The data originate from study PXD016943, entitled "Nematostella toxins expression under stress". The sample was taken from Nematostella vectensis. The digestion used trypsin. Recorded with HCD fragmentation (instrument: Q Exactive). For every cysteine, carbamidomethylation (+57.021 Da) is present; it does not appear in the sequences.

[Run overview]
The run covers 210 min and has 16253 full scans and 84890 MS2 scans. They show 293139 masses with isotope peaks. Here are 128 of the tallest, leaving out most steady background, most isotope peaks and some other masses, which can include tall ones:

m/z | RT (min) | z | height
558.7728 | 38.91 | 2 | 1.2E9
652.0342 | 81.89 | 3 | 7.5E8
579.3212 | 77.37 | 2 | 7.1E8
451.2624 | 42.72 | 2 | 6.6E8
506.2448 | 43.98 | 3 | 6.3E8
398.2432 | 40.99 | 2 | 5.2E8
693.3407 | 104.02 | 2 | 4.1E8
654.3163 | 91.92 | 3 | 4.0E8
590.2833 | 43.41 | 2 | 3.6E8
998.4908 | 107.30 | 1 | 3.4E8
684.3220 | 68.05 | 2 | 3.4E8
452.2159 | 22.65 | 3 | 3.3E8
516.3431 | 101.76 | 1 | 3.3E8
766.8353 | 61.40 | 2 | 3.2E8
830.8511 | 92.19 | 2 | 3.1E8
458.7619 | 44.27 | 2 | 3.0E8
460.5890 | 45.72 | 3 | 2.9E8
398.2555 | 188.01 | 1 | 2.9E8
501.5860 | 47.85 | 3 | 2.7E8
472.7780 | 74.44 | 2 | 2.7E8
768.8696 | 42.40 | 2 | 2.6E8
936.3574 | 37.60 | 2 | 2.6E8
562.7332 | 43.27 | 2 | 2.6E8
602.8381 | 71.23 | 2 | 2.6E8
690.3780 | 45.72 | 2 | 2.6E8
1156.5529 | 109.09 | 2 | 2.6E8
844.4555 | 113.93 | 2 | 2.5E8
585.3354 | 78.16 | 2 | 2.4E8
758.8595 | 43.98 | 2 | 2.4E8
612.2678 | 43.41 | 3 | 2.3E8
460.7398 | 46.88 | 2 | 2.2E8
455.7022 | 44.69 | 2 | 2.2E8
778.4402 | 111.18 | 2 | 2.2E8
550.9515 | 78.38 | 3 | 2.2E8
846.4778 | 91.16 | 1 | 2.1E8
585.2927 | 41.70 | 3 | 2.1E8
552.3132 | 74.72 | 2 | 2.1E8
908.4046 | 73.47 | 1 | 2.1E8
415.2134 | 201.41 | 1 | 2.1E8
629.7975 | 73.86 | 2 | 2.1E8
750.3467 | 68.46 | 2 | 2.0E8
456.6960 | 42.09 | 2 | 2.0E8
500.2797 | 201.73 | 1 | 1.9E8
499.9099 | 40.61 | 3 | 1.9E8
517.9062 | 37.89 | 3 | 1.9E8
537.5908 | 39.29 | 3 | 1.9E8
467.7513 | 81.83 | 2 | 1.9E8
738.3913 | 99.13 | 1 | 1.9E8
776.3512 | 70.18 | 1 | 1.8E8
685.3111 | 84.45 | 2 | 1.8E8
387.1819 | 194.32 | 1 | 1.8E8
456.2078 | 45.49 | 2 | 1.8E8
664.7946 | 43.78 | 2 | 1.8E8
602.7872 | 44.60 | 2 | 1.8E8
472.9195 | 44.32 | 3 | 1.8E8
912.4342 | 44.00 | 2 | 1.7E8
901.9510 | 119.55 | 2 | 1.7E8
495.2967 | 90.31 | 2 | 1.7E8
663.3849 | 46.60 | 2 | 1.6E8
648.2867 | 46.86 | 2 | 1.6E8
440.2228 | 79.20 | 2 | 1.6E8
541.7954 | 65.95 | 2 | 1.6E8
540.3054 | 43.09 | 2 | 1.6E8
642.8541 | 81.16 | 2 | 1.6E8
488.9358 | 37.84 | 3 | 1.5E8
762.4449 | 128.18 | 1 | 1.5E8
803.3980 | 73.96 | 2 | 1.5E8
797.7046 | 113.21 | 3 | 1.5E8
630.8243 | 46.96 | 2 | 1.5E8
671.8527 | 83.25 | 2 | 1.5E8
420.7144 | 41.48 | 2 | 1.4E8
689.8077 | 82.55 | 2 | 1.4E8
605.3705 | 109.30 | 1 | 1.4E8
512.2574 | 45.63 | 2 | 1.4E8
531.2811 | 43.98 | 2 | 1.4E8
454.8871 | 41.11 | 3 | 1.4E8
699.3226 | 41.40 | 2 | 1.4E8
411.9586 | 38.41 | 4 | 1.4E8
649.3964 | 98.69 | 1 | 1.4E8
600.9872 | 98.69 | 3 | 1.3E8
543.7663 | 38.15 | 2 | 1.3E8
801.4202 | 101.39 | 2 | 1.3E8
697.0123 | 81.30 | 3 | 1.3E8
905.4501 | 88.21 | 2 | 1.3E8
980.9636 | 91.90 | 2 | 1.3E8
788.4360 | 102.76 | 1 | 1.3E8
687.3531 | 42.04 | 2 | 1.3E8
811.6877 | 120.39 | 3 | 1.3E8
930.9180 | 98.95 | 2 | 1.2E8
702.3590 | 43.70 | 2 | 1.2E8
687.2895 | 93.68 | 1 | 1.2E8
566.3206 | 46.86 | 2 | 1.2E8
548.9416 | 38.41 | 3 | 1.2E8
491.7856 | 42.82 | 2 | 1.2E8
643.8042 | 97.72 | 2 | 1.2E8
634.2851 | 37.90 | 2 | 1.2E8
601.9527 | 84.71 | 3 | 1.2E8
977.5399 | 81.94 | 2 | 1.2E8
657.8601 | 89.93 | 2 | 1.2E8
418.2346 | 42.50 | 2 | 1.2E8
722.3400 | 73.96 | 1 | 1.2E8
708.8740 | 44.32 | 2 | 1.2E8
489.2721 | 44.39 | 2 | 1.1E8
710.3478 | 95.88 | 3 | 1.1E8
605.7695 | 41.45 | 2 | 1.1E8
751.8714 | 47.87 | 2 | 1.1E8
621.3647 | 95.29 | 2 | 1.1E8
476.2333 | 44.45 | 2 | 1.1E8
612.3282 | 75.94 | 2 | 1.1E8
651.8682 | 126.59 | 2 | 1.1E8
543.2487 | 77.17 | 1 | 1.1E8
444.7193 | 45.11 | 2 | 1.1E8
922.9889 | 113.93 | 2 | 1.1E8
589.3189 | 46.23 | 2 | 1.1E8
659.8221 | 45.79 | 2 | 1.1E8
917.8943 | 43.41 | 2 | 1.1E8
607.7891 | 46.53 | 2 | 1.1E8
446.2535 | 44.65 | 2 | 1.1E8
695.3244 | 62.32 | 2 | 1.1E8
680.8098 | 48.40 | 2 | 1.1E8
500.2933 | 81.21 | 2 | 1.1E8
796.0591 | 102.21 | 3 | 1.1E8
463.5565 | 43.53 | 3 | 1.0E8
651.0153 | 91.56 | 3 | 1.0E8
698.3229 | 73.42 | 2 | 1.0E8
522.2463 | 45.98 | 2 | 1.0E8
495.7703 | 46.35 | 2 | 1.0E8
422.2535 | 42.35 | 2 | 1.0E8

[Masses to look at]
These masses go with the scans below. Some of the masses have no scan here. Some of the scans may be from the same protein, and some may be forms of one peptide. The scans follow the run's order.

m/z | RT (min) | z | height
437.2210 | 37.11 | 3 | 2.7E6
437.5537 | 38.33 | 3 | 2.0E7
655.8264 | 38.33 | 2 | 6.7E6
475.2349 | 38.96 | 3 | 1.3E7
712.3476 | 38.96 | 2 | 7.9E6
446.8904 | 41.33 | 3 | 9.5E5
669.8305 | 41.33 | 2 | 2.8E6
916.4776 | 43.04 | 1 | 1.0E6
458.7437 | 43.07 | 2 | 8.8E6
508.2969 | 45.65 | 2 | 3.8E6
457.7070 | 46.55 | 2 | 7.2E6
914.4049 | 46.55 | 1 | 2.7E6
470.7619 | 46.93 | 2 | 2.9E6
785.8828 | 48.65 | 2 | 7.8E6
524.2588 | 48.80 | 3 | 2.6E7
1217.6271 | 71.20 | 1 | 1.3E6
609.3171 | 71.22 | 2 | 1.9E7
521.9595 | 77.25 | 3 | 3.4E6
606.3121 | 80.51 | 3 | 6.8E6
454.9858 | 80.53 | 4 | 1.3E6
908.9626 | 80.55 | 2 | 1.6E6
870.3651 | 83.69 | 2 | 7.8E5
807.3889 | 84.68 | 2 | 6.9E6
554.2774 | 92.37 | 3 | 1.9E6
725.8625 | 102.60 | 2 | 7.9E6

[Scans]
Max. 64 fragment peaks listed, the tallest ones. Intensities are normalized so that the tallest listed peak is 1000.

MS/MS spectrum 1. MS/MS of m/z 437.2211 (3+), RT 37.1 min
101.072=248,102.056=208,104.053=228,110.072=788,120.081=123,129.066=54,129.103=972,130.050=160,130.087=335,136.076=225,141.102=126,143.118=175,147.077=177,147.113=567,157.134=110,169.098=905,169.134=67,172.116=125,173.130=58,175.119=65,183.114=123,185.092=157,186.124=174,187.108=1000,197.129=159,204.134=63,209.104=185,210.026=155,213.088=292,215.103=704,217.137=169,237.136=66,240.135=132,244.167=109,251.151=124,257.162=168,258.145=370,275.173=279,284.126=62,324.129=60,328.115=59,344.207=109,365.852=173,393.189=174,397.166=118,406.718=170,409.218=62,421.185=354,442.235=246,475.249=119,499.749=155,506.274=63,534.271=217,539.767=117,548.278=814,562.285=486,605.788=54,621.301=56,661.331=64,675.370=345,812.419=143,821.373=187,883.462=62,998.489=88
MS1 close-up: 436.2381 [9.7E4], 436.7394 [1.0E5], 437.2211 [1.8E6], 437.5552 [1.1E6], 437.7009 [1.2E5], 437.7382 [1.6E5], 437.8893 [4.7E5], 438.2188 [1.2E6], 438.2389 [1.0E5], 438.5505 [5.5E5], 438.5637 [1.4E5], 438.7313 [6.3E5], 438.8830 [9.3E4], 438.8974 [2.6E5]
Peak assignments:
- 187.11: a2
- 129.10: y1-H2O
- 548.28: y10²⁺
- 110.07: imm H
- 215.10: b2
- 147.11: y1
- 562.29: y5
- 258.15: y2-NH3
- 421.19: int(PDAH)
- 675.37: y6
- 130.09: y1-NH3
- 213.09: int(DP)
- 275.17: y2
- 101.07: imm Q
- 442.24: y8²⁺
- 534.27: int(PDAHL)
- 102.06: imm E
- 209.10: int(AH)
- 365.85: y10³⁺
- 406.72: y7²⁺
- 257.16: y2-H2O
- 185.09: int(DP-CO)
- 499.75: y9²⁺
- 812.42: y7
- 251.15: int(HL)
- 475.25: y4
- 539.77: y10-NH3²⁺
- 998.49: y9
- 284.13: int(PDA)
- 409.22: int(AHLS)
- 883.46: y8
- 324.13: int(DAH)
- 328.12: int(DPD)
- 621.30: int(PDAHLS)
- 605.79: y11²⁺
Proposed peptide: VDPDAHLSAEQK
Confidence in the match: 99%
Competing matches: n/a
From: Failed axon connections homolog (NEMVEDRAFT_v1g98829, A7RZI7)

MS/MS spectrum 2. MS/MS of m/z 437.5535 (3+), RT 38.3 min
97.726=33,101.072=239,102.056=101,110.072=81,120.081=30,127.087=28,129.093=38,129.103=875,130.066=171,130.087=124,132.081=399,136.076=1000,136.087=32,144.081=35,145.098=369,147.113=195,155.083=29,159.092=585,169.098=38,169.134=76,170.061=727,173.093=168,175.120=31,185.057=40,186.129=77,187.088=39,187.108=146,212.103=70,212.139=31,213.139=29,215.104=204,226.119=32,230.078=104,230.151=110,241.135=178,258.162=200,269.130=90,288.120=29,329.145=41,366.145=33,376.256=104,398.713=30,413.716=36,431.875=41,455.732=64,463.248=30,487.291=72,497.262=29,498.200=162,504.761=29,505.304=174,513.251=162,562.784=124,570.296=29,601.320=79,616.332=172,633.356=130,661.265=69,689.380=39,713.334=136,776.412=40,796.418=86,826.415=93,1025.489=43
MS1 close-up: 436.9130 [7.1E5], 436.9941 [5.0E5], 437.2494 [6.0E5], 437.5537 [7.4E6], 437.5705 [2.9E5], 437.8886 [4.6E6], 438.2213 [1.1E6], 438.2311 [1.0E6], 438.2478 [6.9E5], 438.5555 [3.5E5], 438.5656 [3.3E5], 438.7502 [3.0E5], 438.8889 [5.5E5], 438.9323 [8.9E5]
Peak assignments:
- 136.08: imm Y
- 129.10: y1-H2O
- 159.09: imm W
- 101.07: imm Q
- 215.10: int(VD)
- 258.16: a2
- 147.11: y1
- 505.30: y4
- 616.33: y5-NH3
- 498.20: b4-NH3
- 513.25: y8²⁺
- 187.11: int(VD-CO)
- 633.36: y5
- 130.09: y1-NH3
- 562.78: y9²⁺
- 230.15: int(TK)
- 230.08: int(DN)
- 376.26: y3
- 102.06: imm E
- 796.42: y6
- 487.29: y4-H2O
- 661.27: b5-NH3
- 455.73: y7²⁺
- 1025.49: y8
- 431.88: prec-NH3³⁺
- 329.15: int(VDN)
- 212.14: int(TK-H2O)
- 398.71: y6²⁺
Proposed peptide: WVDNYQETKK
Confidence in the match: 99%
Competing matches: n/a
From: Failed axon connections homolog (NEMVEDRAFT_v1g98829, A7RZI7)

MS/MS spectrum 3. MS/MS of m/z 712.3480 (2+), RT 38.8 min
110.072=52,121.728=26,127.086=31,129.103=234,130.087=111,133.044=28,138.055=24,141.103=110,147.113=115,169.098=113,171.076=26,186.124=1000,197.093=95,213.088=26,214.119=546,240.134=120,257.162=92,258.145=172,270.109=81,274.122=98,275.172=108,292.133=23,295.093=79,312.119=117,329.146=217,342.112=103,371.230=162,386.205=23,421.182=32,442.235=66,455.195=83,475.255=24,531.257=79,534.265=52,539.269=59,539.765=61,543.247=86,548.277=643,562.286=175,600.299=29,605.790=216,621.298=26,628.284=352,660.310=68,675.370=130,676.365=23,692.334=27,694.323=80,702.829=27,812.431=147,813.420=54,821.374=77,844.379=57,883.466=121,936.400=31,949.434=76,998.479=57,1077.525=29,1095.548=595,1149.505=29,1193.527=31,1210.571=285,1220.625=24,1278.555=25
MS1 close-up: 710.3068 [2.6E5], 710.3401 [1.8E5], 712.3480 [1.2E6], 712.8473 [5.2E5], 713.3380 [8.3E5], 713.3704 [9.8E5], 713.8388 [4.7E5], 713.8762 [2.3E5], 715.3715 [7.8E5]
Relative to scan 1, the neutral mass is about 114.04 Da heavier. Shared peaks include that scan's y4, y5, y6, y7, y8, y8²⁺, y10²⁺ and y11²⁺. Shifted by that mass: that scan's b2 to 329.15 (b3 here).
Peak assignments:
- 186.12: a2
- 548.28: y10²⁺
- 1095.55: y10
- 214.12: b2
- 1210.57: y11
- 129.10: y1-H2O
- 329.15: b3
- 605.79: y11²⁺
- 562.29: y5
- 258.15: y2-NH3
- 812.43: y7
- 675.37: y6
- 883.47: y8
- 312.12: b3-NH3
- 147.11: y1
- 130.09: y1-NH3
- 275.17: y2
- 197.09: b2-NH3
- 257.16: y2-H2O
- 949.43: b9
- 442.24: y8²⁺
- 539.77: y10-NH3²⁺
- 539.27: y10-H2O²⁺
- 534.27: int(PDAHL)
- 110.07: imm H
- 421.18: int(PDAH)
- 1077.53: y10-H2O
- 213.09: int(DP)
- 621.30: int(PDAHLS)
- 475.26: y4
- 386.21: y3-H2O
Proposed peptide: NVDPDAHLSAEQK
Confidence in the match: 99%
Competing matches: n/a
From: Failed axon connections homolog (NEMVEDRAFT_v1g98829, A7RZI7)

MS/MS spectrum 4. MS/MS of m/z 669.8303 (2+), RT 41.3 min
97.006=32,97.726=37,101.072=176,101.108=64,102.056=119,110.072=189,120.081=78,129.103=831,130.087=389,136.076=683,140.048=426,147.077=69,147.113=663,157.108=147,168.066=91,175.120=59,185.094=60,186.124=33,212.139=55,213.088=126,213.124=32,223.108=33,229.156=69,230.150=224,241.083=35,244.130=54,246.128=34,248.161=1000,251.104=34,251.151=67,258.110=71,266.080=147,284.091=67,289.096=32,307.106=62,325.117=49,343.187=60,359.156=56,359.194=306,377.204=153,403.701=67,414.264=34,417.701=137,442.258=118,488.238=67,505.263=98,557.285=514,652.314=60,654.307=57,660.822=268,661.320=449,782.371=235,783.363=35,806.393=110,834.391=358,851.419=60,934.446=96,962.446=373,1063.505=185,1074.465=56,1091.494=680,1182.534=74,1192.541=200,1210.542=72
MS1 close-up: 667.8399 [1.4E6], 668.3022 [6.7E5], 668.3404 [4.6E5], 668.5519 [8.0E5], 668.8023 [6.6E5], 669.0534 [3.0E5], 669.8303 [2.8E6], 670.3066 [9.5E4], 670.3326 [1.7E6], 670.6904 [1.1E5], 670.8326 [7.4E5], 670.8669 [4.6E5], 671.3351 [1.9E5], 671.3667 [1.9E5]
Peak assignments:
- 248.16: y2
- 129.10: y1-H2O
- 136.08: imm Y
- 1091.49: b8
- 147.11: y1
- 557.29: b4
- 661.32: prec-NH3²⁺
- 130.09: y1-NH3
- 962.45: b7
- 834.39: b6
- 359.19: y3-H2O
- 660.82: prec-H2O²⁺
- 782.37: y6
- 230.15: y2-H2O
- 1192.54: b9
- 1063.51: a8
- 101.07: imm Q
- 377.20: y3
- 417.70: b6²⁺
- 102.06: imm E
- 442.26: b3
- 806.39: a6
- 505.26: y4
- 258.11: int(QE)
- 488.24: y4-NH3
- 101.11: imm K
- 343.19: b2
- 654.31: b5-NH3
- 1074.47: b8-NH3
- 359.16: int(QET)
- 414.26: a3
Proposed peptide: RWVDNYQETK
Confidence in the match: 99%
Competing matches: n/a
From: Failed axon connections homolog (NEMVEDRAFT_v1g98829, A7RZI7)

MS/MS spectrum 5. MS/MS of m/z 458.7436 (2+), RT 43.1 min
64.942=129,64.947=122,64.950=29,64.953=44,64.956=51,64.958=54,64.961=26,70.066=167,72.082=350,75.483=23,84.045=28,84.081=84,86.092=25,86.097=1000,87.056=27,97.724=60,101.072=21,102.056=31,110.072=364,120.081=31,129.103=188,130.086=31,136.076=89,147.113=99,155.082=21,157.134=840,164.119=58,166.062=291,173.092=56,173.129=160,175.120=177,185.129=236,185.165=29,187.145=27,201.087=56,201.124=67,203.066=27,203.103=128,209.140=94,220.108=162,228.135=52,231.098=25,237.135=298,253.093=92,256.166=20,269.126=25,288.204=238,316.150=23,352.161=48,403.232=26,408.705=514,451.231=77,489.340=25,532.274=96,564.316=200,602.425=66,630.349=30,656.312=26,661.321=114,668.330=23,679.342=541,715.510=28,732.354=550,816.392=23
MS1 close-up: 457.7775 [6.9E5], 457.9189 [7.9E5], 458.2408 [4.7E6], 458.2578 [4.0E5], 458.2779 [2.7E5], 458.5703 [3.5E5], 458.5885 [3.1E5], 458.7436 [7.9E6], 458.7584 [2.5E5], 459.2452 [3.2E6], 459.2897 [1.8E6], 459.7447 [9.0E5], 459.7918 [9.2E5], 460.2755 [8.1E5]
Peak assignments:
- 86.10: imm L/I
- 157.13: a2
- 732.35: y6
- 288.20: y2
- 185.13: b2
- 175.12: y1
- 661.32: y5
- 532.27: y4
- 102.06: imm E
- 84.05: imm E-H2O
- 403.23: y3
- 256.17: b3
Proposed peptide: AIAEEDLR
Confidence in the match: 99%
Competing matches: n/a
From: Failed axon connections homolog (NEMVEDRAFT_v1g98829, A7RZI7)

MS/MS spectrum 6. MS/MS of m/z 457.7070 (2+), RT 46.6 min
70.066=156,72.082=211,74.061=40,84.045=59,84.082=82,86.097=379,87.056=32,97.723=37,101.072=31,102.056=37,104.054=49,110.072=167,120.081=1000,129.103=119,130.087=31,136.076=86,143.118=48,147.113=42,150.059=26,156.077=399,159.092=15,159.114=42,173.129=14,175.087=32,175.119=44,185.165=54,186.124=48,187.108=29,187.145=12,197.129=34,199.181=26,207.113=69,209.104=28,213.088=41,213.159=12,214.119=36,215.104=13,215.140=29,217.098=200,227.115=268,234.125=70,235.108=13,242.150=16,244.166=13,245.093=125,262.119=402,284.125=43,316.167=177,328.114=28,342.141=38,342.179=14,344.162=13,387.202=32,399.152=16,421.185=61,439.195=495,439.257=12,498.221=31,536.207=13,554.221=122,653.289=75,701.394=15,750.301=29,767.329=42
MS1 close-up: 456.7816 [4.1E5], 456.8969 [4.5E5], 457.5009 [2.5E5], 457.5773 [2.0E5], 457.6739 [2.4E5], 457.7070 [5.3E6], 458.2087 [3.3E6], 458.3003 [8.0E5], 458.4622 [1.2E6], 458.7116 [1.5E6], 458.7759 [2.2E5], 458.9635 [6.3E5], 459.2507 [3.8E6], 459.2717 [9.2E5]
Peak assignments:
- 120.08: imm F
- 439.20: y4
- 262.12: b2
- 156.08: y1
- 227.12: y2
- 72.08: imm V
- 110.07: imm H
- 70.07: imm P
- 245.09: b2-NH3
- 554.22: y5
- 653.29: y6
- 234.13: a2
- 421.19: y4-H2O
- 186.12: int(NV-CO)
- 284.13: int(PDA)
- 767.33: y7
- 213.09: int(DP)
- 342.14: y3
- 214.12: int(NV)
- 87.06: imm N
- 187.11: int(VD-CO)
- 750.30: y7-NH3
- 328.11: int(DPD)
- 209.10: y2-H2O
- 399.15: int(DPDA)
- 344.16: b3-NH3
- 536.21: y5-H2O
- 215.10: int(VD)
Proposed peptide: FNVDPDAH
Confidence in the match: 99%
Competing matches: n/a
From: Failed axon connections homolog (NEMVEDRAFT_v1g98829, A7RZI7)

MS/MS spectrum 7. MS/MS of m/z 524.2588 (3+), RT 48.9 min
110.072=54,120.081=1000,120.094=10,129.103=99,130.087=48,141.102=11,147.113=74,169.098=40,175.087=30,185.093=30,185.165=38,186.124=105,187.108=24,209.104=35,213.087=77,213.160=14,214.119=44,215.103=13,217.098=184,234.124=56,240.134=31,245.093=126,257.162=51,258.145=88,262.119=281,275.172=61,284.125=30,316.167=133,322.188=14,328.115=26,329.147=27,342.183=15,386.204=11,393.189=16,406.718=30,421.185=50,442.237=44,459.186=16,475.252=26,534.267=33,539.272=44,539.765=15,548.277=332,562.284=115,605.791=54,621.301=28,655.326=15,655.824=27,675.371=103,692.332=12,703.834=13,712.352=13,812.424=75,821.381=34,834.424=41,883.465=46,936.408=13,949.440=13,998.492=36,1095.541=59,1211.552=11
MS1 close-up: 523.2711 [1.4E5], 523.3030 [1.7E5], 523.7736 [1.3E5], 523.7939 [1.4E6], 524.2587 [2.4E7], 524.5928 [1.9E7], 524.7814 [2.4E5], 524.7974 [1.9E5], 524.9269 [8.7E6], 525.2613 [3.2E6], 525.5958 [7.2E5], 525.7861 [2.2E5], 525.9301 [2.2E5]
Relative to scan 3, this peptide measures about 147.07 Da heavier. Recurring here: scan 3's y5, y6, y7, y8, y8²⁺, y10, y10²⁺ and y11²⁺.
Peak assignments:
- 120.08: imm F
- 548.28: y10²⁺
- 262.12: b2
- 245.09: b2-NH3
- 562.28: y5
- 186.12: int(NV-CO)
- 675.37: y6
- 129.10: y1-H2O
- 258.15: y2-NH3
- 213.09: int(DP)
- 812.42: y7
- 147.11: y1
- 275.17: y2
- 1095.54: y10
- 234.12: a2
- 110.07: imm H
- 605.79: y11²⁺
- 257.16: y2-H2O
- 421.19: int(PDAH)
- 130.09: y1-NH3
- 883.47: y8
- 214.12: int(NV)
- 442.24: y8²⁺
- 539.27: y10-H2O²⁺
- 998.49: y9
- 209.10: int(AH)
- 534.27: int(PDAHL)
- 406.72: y7²⁺
- 284.13: int(PDA)
- 185.09: int(DP-CO)
- 621.30: int(PDAHLS)
- 329.15: int(NVD)
- 328.12: int(DPD)
- 475.25: y4
- 187.11: int(VD-CO)
- 459.19: b4-NH3
- 539.77: y10-NH3²⁺
- 655.33: y12²⁺
- 322.19: int(AHL)
- 712.35: y13²⁺
- 215.10: int(VD)
- 386.20: y3-H2O
Proposed peptide: FNVDPDAHLSAEQK
Confidence in the match: 99%
Competing matches: n/a
From: Failed axon connections homolog (NEMVEDRAFT_v1g98829, A7RZI7)

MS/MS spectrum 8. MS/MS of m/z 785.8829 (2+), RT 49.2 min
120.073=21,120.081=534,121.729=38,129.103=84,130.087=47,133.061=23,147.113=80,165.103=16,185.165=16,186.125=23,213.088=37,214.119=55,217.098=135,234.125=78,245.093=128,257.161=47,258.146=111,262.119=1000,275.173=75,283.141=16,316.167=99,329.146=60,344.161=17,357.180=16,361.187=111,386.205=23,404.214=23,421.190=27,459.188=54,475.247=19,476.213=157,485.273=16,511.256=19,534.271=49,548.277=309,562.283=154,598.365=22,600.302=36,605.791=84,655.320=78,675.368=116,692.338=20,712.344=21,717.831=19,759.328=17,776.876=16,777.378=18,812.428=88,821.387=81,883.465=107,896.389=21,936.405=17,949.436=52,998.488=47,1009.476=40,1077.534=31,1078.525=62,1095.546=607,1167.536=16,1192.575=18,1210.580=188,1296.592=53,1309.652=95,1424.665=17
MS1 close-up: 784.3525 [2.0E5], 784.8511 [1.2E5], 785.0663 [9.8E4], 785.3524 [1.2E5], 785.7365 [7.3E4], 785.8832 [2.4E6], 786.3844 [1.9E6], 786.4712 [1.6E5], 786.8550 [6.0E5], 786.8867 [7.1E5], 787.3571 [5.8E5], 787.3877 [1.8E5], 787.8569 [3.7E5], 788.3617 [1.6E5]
The same neutral mass as scan 7, in a different charge state and at about the same time. The peaks in common include that scan's y7, y8, y9, y10, y10²⁺, y11²⁺, y12²⁺ and y13²⁺.
Peak assignments:
- 262.12: b2
- 1095.55: y10
- 120.08: imm F
- 548.28: y10²⁺
- 1210.58: y11
- 476.21: b4
- 562.28: y5
- 245.09: b2-NH3
- 675.37: y6
- 361.19: b3
- 258.15: y2-NH3
- 883.47: y8
- 1309.65: y12
- 812.43: y7
- 605.79: y11²⁺
- 129.10: y1-H2O
- 147.11: y1
- 234.13: a2
- 655.32: y12²⁺
- 275.17: y2
- 1078.53: y10-NH3
- 329.15: int(NVD)
- 214.12: int(NV)
- 459.19: b4-NH3
- 1296.59: b12
- 534.27: int(PDAHL)
- 257.16: y2-H2O
- 998.49: y9
- 130.09: y1-NH3
- 1009.48: b9
- 213.09: int(DP)
- 1077.53: y10-H2O
- 404.21: y3
- 386.21: y3-H2O
- 186.13: int(NV-CO)
- 896.39: b8
- 712.34: y13²⁺
- 475.25: y4
- 777.38: prec-NH3²⁺
- 1192.58: y11-H2O
- 344.16: b3-NH3
- 1424.67: b13
- 759.33: b7
- 1167.54: b11
- 776.88: prec-H2O²⁺
Proposed peptide: FNVDPDAHLSAEQK
Confidence in the match: 99%
Competing matches: n/a
From: Failed axon connections homolog (NEMVEDRAFT_v1g98829, A7RZI7)

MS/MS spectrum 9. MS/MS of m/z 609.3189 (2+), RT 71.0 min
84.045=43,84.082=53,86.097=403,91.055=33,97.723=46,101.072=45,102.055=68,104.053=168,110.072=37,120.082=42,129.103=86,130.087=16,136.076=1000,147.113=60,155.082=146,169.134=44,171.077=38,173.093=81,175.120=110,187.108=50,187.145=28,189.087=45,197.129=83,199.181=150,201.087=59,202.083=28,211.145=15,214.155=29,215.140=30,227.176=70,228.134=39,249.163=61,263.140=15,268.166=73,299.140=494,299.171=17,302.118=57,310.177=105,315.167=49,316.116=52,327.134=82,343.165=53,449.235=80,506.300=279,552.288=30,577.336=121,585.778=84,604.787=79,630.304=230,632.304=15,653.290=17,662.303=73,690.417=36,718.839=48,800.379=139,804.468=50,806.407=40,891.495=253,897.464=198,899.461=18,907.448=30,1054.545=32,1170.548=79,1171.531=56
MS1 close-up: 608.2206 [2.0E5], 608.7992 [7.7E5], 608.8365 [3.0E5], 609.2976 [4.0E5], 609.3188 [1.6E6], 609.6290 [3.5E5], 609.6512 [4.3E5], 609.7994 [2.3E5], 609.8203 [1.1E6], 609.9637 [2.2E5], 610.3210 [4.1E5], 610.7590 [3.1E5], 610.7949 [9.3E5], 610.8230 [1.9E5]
Peak assignments:
- 136.08: imm Y
- 299.14: a2
- 86.10: imm L/I
- 506.30: y4
- 891.50: y8
- 577.34: y5
- 310.18: y2
- 129.10: y1-H2O
- 197.13: int(PV)
- 327.13: b2
- 268.17: int(APV)
- 147.11: y1
- 84.08: imm K-NH3
- 804.47: y7
- 315.17: int(SNL)
- 169.13: int(PV-CO)
- 228.13: int(NL)
- 690.42: y6
- 1054.55: y9
- 202.08: int(SN)
- 299.17: int(NLA)
- 130.09: y1-NH3
- 263.14: int(VY)
Proposed peptide: YYSNLAPVYK
Confidence in the match: 99%
Competing matches: n/a
From: Failed axon connections homolog (NEMVEDRAFT_v1g98829, A7RZI7)

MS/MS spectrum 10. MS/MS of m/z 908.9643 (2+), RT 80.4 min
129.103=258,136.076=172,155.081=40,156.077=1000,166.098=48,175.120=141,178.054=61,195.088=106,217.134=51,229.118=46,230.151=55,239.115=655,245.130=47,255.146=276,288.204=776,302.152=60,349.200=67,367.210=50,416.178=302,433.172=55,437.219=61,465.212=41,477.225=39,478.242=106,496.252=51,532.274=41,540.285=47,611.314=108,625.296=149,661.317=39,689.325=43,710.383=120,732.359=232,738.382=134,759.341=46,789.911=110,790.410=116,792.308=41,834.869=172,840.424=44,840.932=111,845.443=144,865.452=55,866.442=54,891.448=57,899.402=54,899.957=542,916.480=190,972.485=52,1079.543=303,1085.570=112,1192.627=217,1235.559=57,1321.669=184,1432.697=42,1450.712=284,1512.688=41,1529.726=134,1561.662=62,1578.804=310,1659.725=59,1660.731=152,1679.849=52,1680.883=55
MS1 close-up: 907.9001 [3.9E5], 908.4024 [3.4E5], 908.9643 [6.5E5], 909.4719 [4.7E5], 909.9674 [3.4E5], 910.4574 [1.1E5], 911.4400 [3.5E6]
Against scan 5, the neutral mass is about 900.44 Da heavier. Recurring here: scan 5's y1, y2, y4, y5 and y6. Shifted by that mass: scan 5's b2 to 1085.57 (b9 here).
Peak assignments:
- 288.20: y2
- 239.12: b2
- 899.96: prec-H2O²⁺
- 1578.80: y13
- 1079.54: y9
- 1450.71: y12
- 732.36: y6
- 1192.63: y10
- 916.48: y8
- 1321.67: y11
- 136.08: imm Y
- 625.30: b5
- 845.44: y7
- 175.12: y1
- 738.38: b6
- 1529.73: b13
- 710.38: a6
- 790.41: y13²⁺ M+1
- 1085.57: b9
- 789.91: y13²⁺
- 478.24: b4-H2O
- 349.20: b3-H2O
- 230.15: int(TK)
- 1679.85: y14
- 972.49: b8
- 496.25: b4
- 367.21: b3
- 229.12: int(DL)
- 840.42: y14²⁺
- 1432.70: y12-H2O
- 532.27: y4
- 1512.69: b13-NH3
- 661.32: y5
Proposed peptide: HTKEEIYAIAEEDLR
Confidence in the match: 99%
Competing matches: n/a
From: Failed axon connections homolog (NEMVEDRAFT_v1g98829, A7RZI7)

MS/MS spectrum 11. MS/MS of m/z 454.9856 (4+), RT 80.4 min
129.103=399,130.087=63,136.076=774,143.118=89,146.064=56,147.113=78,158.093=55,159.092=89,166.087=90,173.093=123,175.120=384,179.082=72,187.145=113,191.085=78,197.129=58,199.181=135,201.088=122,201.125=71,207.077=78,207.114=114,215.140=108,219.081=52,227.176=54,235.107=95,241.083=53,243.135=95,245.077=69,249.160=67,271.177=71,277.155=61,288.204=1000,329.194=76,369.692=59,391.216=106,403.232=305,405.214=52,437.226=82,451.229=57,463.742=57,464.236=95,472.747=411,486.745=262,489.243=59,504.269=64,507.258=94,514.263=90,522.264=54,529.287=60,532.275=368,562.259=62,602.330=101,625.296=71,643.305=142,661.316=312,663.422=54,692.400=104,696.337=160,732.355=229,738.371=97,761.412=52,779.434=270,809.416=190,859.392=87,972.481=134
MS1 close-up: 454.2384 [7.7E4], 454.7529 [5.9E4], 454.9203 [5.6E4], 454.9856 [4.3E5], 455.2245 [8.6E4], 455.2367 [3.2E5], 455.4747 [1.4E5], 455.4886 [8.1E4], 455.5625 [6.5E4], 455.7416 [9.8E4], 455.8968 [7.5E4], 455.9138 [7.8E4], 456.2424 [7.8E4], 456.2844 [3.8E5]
Same neutral mass as scan 10, at another charge and at about the same time. Shared peaks include scan 10's b5, b8, y1, y2, y4, y5 and y6.
Peak assignments:
- 288.20: y2
- 136.08: imm Y
- 175.12: y1
- 532.28: y4
- 661.32: y5
- 403.23: y3
- 486.75: b8²⁺
- 732.36: y6
- 643.31: y5-H2O
- 972.48: b8
- 173.09: int(AE-CO)
- 201.09: int(AE)
- 207.11: int(YA-CO)
- 215.14: int(EI-CO)
- 243.14: int(EI)
- 235.11: int(YA)
- 166.09: b4³⁺
- 514.26: y4-H2O
- 271.18: y2-NH3
- 625.30: b5
- 245.08: int(ED)
- 249.16: int(IY-CO)
- 277.16: int(IY)
- 369.69: b6²⁺
- 451.23: b7²⁺
- 158.09: y1-NH3
Proposed peptide: HTKEEIYAIAEEDLR
Confidence in the match: 99%
Competing matches: n/a
From: Failed axon connections homolog (NEMVEDRAFT_v1g98829, A7RZI7)

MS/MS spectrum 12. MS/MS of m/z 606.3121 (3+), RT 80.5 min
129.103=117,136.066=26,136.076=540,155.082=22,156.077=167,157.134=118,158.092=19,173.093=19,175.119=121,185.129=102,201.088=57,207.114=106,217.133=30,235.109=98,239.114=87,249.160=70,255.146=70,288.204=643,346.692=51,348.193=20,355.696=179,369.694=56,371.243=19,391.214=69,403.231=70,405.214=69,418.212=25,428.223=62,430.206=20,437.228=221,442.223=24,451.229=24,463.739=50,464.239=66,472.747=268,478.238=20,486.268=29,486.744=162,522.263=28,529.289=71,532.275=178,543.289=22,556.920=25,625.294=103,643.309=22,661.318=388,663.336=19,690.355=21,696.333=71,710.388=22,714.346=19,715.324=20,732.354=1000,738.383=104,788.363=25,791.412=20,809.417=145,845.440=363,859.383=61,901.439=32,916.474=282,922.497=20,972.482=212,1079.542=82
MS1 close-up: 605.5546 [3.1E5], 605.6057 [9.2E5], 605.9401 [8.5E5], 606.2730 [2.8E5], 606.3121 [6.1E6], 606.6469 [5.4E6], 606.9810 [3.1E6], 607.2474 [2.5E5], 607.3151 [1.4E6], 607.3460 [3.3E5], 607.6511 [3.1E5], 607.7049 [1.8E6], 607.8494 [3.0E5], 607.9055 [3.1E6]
The same neutral mass as scan 10, at another charge and at about the same time. The peaks in common include that scan's y1, y2, y4, y5, y6, y7, y8 and y9.
Peak assignments:
- 732.35: y6
- 288.20: y2
- 136.08: imm Y
- 661.32: y5
- 845.44: y7
- 916.47: y8
- 972.48: b8
- 532.28: y4
- 486.74: b8²⁺
- 175.12: y1
- 157.13: int(AI-CO)
- 207.11: int(YA-CO)
- 738.38: b6
- 625.29: b5
- 185.13: int(AI)
- 235.11: int(YA)
- 239.11: b2
- 1079.54: y9
- 403.23: y3
- 201.09: int(AE)
- 369.69: b6²⁺
- 901.44: b7
- 451.23: b7²⁺
- 442.22: b7-H2O²⁺
- 543.29: b9²⁺
- 643.31: y5-H2O
- 710.39: a6
- 478.24: b4-H2O
- 348.19: int(IYA)
- 715.32: y6-NH3
- 158.09: y1-NH3
- 173.09: int(AE-CO)
- 714.35: y6-H2O
Proposed peptide: HTKEEIYAIAEEDLR
Confidence in the match: 99%
Competing matches: n/a
From: Failed axon connections homolog (NEMVEDRAFT_v1g98829, A7RZI7)

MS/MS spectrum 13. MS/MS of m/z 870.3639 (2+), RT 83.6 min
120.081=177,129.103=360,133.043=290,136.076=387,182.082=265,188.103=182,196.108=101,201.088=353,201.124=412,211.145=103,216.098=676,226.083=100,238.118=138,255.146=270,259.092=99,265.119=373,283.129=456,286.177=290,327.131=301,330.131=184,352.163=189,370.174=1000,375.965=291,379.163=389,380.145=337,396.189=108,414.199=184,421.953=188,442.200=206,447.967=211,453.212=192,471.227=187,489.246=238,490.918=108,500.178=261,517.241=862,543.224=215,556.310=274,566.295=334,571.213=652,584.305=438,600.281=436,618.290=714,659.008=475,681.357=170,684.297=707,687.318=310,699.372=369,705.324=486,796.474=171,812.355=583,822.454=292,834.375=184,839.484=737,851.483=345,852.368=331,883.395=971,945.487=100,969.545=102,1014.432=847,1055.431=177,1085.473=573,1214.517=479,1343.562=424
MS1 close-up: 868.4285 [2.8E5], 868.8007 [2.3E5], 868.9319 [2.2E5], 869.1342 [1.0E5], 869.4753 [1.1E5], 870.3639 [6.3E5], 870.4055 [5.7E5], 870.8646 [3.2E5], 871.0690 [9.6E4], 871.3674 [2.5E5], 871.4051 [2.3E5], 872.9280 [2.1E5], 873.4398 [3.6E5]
Peak assignments:
- 883.40: b8
- 1014.43: b9
- 684.30: b6
- 571.21: b5
- 812.36: b7
- 1085.47: b10
- 1214.52: b11
- 283.13: y2
- 1343.56: b12
- 379.16: y3-H2O
- 136.08: imm Y
- 265.12: y2-H2O
- 380.15: y3-NH3
- 133.04: imm C(cam)
- 182.08: y1
- 500.18: b4
- 442.20: b8²⁺
- 330.13: int(AEE)
Proposed peptide: AMCHAIQAMAEENTY
Confidence in the match: 90%
Competing matches: n/a
From: Failed axon connections homolog (NEMVEDRAFT_v1g98829, A7RZI7)

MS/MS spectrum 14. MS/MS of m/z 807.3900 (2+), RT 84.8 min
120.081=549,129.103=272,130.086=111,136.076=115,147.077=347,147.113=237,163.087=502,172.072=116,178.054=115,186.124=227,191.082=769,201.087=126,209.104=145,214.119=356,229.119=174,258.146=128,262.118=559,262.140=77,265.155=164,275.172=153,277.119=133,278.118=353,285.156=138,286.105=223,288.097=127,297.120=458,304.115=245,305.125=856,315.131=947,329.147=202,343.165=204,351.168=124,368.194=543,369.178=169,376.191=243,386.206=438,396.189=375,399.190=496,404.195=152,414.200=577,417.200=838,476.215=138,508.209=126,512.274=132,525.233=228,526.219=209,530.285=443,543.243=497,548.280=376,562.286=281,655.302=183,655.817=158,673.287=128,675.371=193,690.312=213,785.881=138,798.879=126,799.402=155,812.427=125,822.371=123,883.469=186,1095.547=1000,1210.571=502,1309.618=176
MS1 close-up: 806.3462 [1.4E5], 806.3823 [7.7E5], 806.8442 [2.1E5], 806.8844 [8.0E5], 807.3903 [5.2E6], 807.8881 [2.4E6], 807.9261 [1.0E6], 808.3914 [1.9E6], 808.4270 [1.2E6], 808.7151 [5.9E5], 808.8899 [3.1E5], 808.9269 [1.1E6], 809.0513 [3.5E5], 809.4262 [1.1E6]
Against scan 7, this peptide measures about 43.01 Da heavier. Recurring here: scan 7's y1, y2, y5, y6, y7, y8, y10 and y10²⁺. Moved by the same mass: scan 7's b2 to 305.13.
Peak assignments:
- 1095.55: y10
- 305.13: b2
- 191.08: b1
- 120.08: imm F
- 163.09: a1
- 386.21: y3-H2O
- 548.28: y10²⁺
- 562.29: y5
- 129.10: y1-H2O
- 147.11: y1
- 329.15: int(NVD)
- 675.37: y6
- 883.47: y8
- 275.17: y2
- 404.20: b3
- 258.15: y2-NH3
- 288.10: b2-NH3
- 798.88: prec-NH3²⁺
- 812.43: y7
- 130.09: y1-NH3
Proposed peptide: (+43.01)-FNVDPDAHLSAEQK
Confidence in the match: 90%
Competing matches: n/a
From: Failed axon connections homolog (NEMVEDRAFT_v1g98829, A7RZI7)

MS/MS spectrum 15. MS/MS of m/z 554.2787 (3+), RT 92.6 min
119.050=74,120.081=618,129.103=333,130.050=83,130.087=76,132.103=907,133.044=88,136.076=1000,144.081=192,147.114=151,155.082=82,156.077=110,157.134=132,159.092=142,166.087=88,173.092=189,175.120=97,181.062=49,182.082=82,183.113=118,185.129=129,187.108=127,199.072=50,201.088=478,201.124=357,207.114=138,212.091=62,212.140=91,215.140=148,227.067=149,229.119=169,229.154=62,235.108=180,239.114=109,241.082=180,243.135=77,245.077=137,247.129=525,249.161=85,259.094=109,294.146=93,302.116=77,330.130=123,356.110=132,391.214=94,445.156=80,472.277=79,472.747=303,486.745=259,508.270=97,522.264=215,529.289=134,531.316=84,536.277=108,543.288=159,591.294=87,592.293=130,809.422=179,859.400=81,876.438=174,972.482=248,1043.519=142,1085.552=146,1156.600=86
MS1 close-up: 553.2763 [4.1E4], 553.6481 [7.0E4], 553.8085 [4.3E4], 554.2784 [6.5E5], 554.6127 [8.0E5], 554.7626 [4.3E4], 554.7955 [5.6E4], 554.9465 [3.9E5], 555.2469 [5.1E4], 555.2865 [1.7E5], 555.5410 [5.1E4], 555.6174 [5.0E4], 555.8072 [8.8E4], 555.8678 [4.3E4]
Against scan 11, this peptide measures about 156.10 Da lighter. Shared peaks include scan 11's b8 and b8²⁺. Shifted by that mass: that scan's y2 to 132.10 (y1 here), y3 to 247.13 (y2 here).
Peak assignments:
- 136.08: imm Y
- 132.10: y1
- 247.13: y2
- 486.75: b8²⁺
- 972.48: b8
- 229.12: y2-H2O
- 543.29: b9²⁺
- 1085.55: b9
- 330.13: int(AEE)
- 239.11: b2
- 1156.60: b10
- 445.16: int(AEED)
Proposed peptide: HTKEEIYAIAEEDL
Confidence in the match: 75%
Competing matches: none of these (25%)
From: Failed axon connections homolog (NEMVEDRAFT_v1g98829, A7RZI7), if the peptide is right

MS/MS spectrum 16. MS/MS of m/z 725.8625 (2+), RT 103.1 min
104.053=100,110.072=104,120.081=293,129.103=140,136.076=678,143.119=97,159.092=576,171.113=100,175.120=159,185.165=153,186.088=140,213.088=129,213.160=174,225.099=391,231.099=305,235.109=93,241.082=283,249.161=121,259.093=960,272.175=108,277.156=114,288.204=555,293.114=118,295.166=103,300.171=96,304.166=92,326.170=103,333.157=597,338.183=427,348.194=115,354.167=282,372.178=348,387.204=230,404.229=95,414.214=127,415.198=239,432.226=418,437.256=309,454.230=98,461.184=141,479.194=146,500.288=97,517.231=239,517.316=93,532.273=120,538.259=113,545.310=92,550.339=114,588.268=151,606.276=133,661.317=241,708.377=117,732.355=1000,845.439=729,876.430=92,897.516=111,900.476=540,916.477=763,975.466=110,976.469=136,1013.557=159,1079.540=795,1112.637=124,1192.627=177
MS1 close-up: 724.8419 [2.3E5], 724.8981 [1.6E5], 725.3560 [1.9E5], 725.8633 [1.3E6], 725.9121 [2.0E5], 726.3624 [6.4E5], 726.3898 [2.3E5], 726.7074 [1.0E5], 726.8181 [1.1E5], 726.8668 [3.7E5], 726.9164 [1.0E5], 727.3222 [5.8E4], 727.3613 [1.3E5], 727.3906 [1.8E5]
Relative to scan 11, this peptide measures about 366.20 Da lighter. Shared peaks include that scan's y1, y2, y4, y5 and y6. Moved by the same mass: scan 11's b5 to 259.09 (b2 here), b8 to 606.28 (b5 here).
Peak assignments:
- 732.36: y6
- 259.09: b2
- 1079.54: y9
- 916.48: y8
- 845.44: y7
- 136.08: imm Y
- 288.20: y2
- 372.18: b3
- 231.10: a2
- 241.08: b2-H2O
- 354.17: b3-H2O
- 661.32: y5
- 517.23: b4-H2O
- 1192.63: y10
- 175.12: y1
- 588.27: b5-H2O
- 606.28: b5
- 414.21: y7-H2O²⁺
- 249.16: int(IY-CO)
- 532.27: y4
- 348.19: int(IYA)
- 277.16: int(IY)
- 235.11: int(YA)
Proposed peptide: EEIYAIAEEDLR
Confidence in the match: 99%
Competing matches: n/a
From: Failed axon connections homolog (NEMVEDRAFT_v1g98829, A7RZI7)

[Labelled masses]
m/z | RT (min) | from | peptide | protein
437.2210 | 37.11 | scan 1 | VDPDAHLSAEQK | Failed axon connections homolog (A7RZI7)
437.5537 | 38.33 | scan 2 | WVDNYQETKK | Failed axon connections homolog (A7RZI7)
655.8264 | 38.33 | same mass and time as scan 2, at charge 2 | WVDNYQETKK | Failed axon connections homolog (A7RZI7)
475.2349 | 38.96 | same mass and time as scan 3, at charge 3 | NVDPDAHLSAEQK | Failed axon connections homolog (A7RZI7)
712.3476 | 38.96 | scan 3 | NVDPDAHLSAEQK | Failed axon connections homolog (A7RZI7)
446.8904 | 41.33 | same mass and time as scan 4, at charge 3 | RWVDNYQETK | Failed axon connections homolog (A7RZI7)
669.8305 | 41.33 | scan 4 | RWVDNYQETK | Failed axon connections homolog (A7RZI7)
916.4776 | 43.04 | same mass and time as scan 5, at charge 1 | AIAEEDLR | Failed axon connections homolog (A7RZI7)
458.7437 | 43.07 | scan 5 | AIAEEDLR | Failed axon connections homolog (A7RZI7)
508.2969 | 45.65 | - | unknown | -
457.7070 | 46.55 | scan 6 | FNVDPDAH | Failed axon connections homolog (A7RZI7)
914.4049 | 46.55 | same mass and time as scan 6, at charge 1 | FNVDPDAH | Failed axon connections homolog (A7RZI7)
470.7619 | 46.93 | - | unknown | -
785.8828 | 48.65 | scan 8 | FNVDPDAHLSAEQK | Failed axon connections homolog (A7RZI7)
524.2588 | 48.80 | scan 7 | FNVDPDAHLSAEQK | Failed axon connections homolog (A7RZI7)
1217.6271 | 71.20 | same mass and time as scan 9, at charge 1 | YYSNLAPVYK | Failed axon connections homolog (A7RZI7)
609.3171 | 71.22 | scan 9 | YYSNLAPVYK | Failed axon connections homolog (A7RZI7)
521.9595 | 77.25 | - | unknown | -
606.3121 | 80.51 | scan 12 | HTKEEIYAIAEEDLR | Failed axon connections homolog (A7RZI7)
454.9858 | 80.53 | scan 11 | HTKEEIYAIAEEDLR | Failed axon connections homolog (A7RZI7)
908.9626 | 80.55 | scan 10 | HTKEEIYAIAEEDLR | Failed axon connections homolog (A7RZI7)
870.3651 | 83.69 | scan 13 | AMCHAIQAMAEENTY | Failed axon connections homolog (A7RZI7)
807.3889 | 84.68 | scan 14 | (+43.01)-FNVDPDAHLSAEQK | Failed axon connections homolog (A7RZI7)
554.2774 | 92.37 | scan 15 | HTKEEIYAIAEEDL (uncertain) | Failed axon connections homolog (A7RZI7), if the peptide is right
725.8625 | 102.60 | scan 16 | EEIYAIAEEDLR | Failed axon connections homolog (A7RZI7)

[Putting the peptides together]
- Scans 1, 2, 3, 4, 5, 6, 7, 8, 9, 10, 11, 12, 13, 14 and 16: 11 peptides of Failed axon connections homolog (NEMVEDRAFT_v1g98829, A7RZI7). These scans cover residues 72-100, 107-127 and 150-164 of its 230 residues. Scan 15 may belong here too.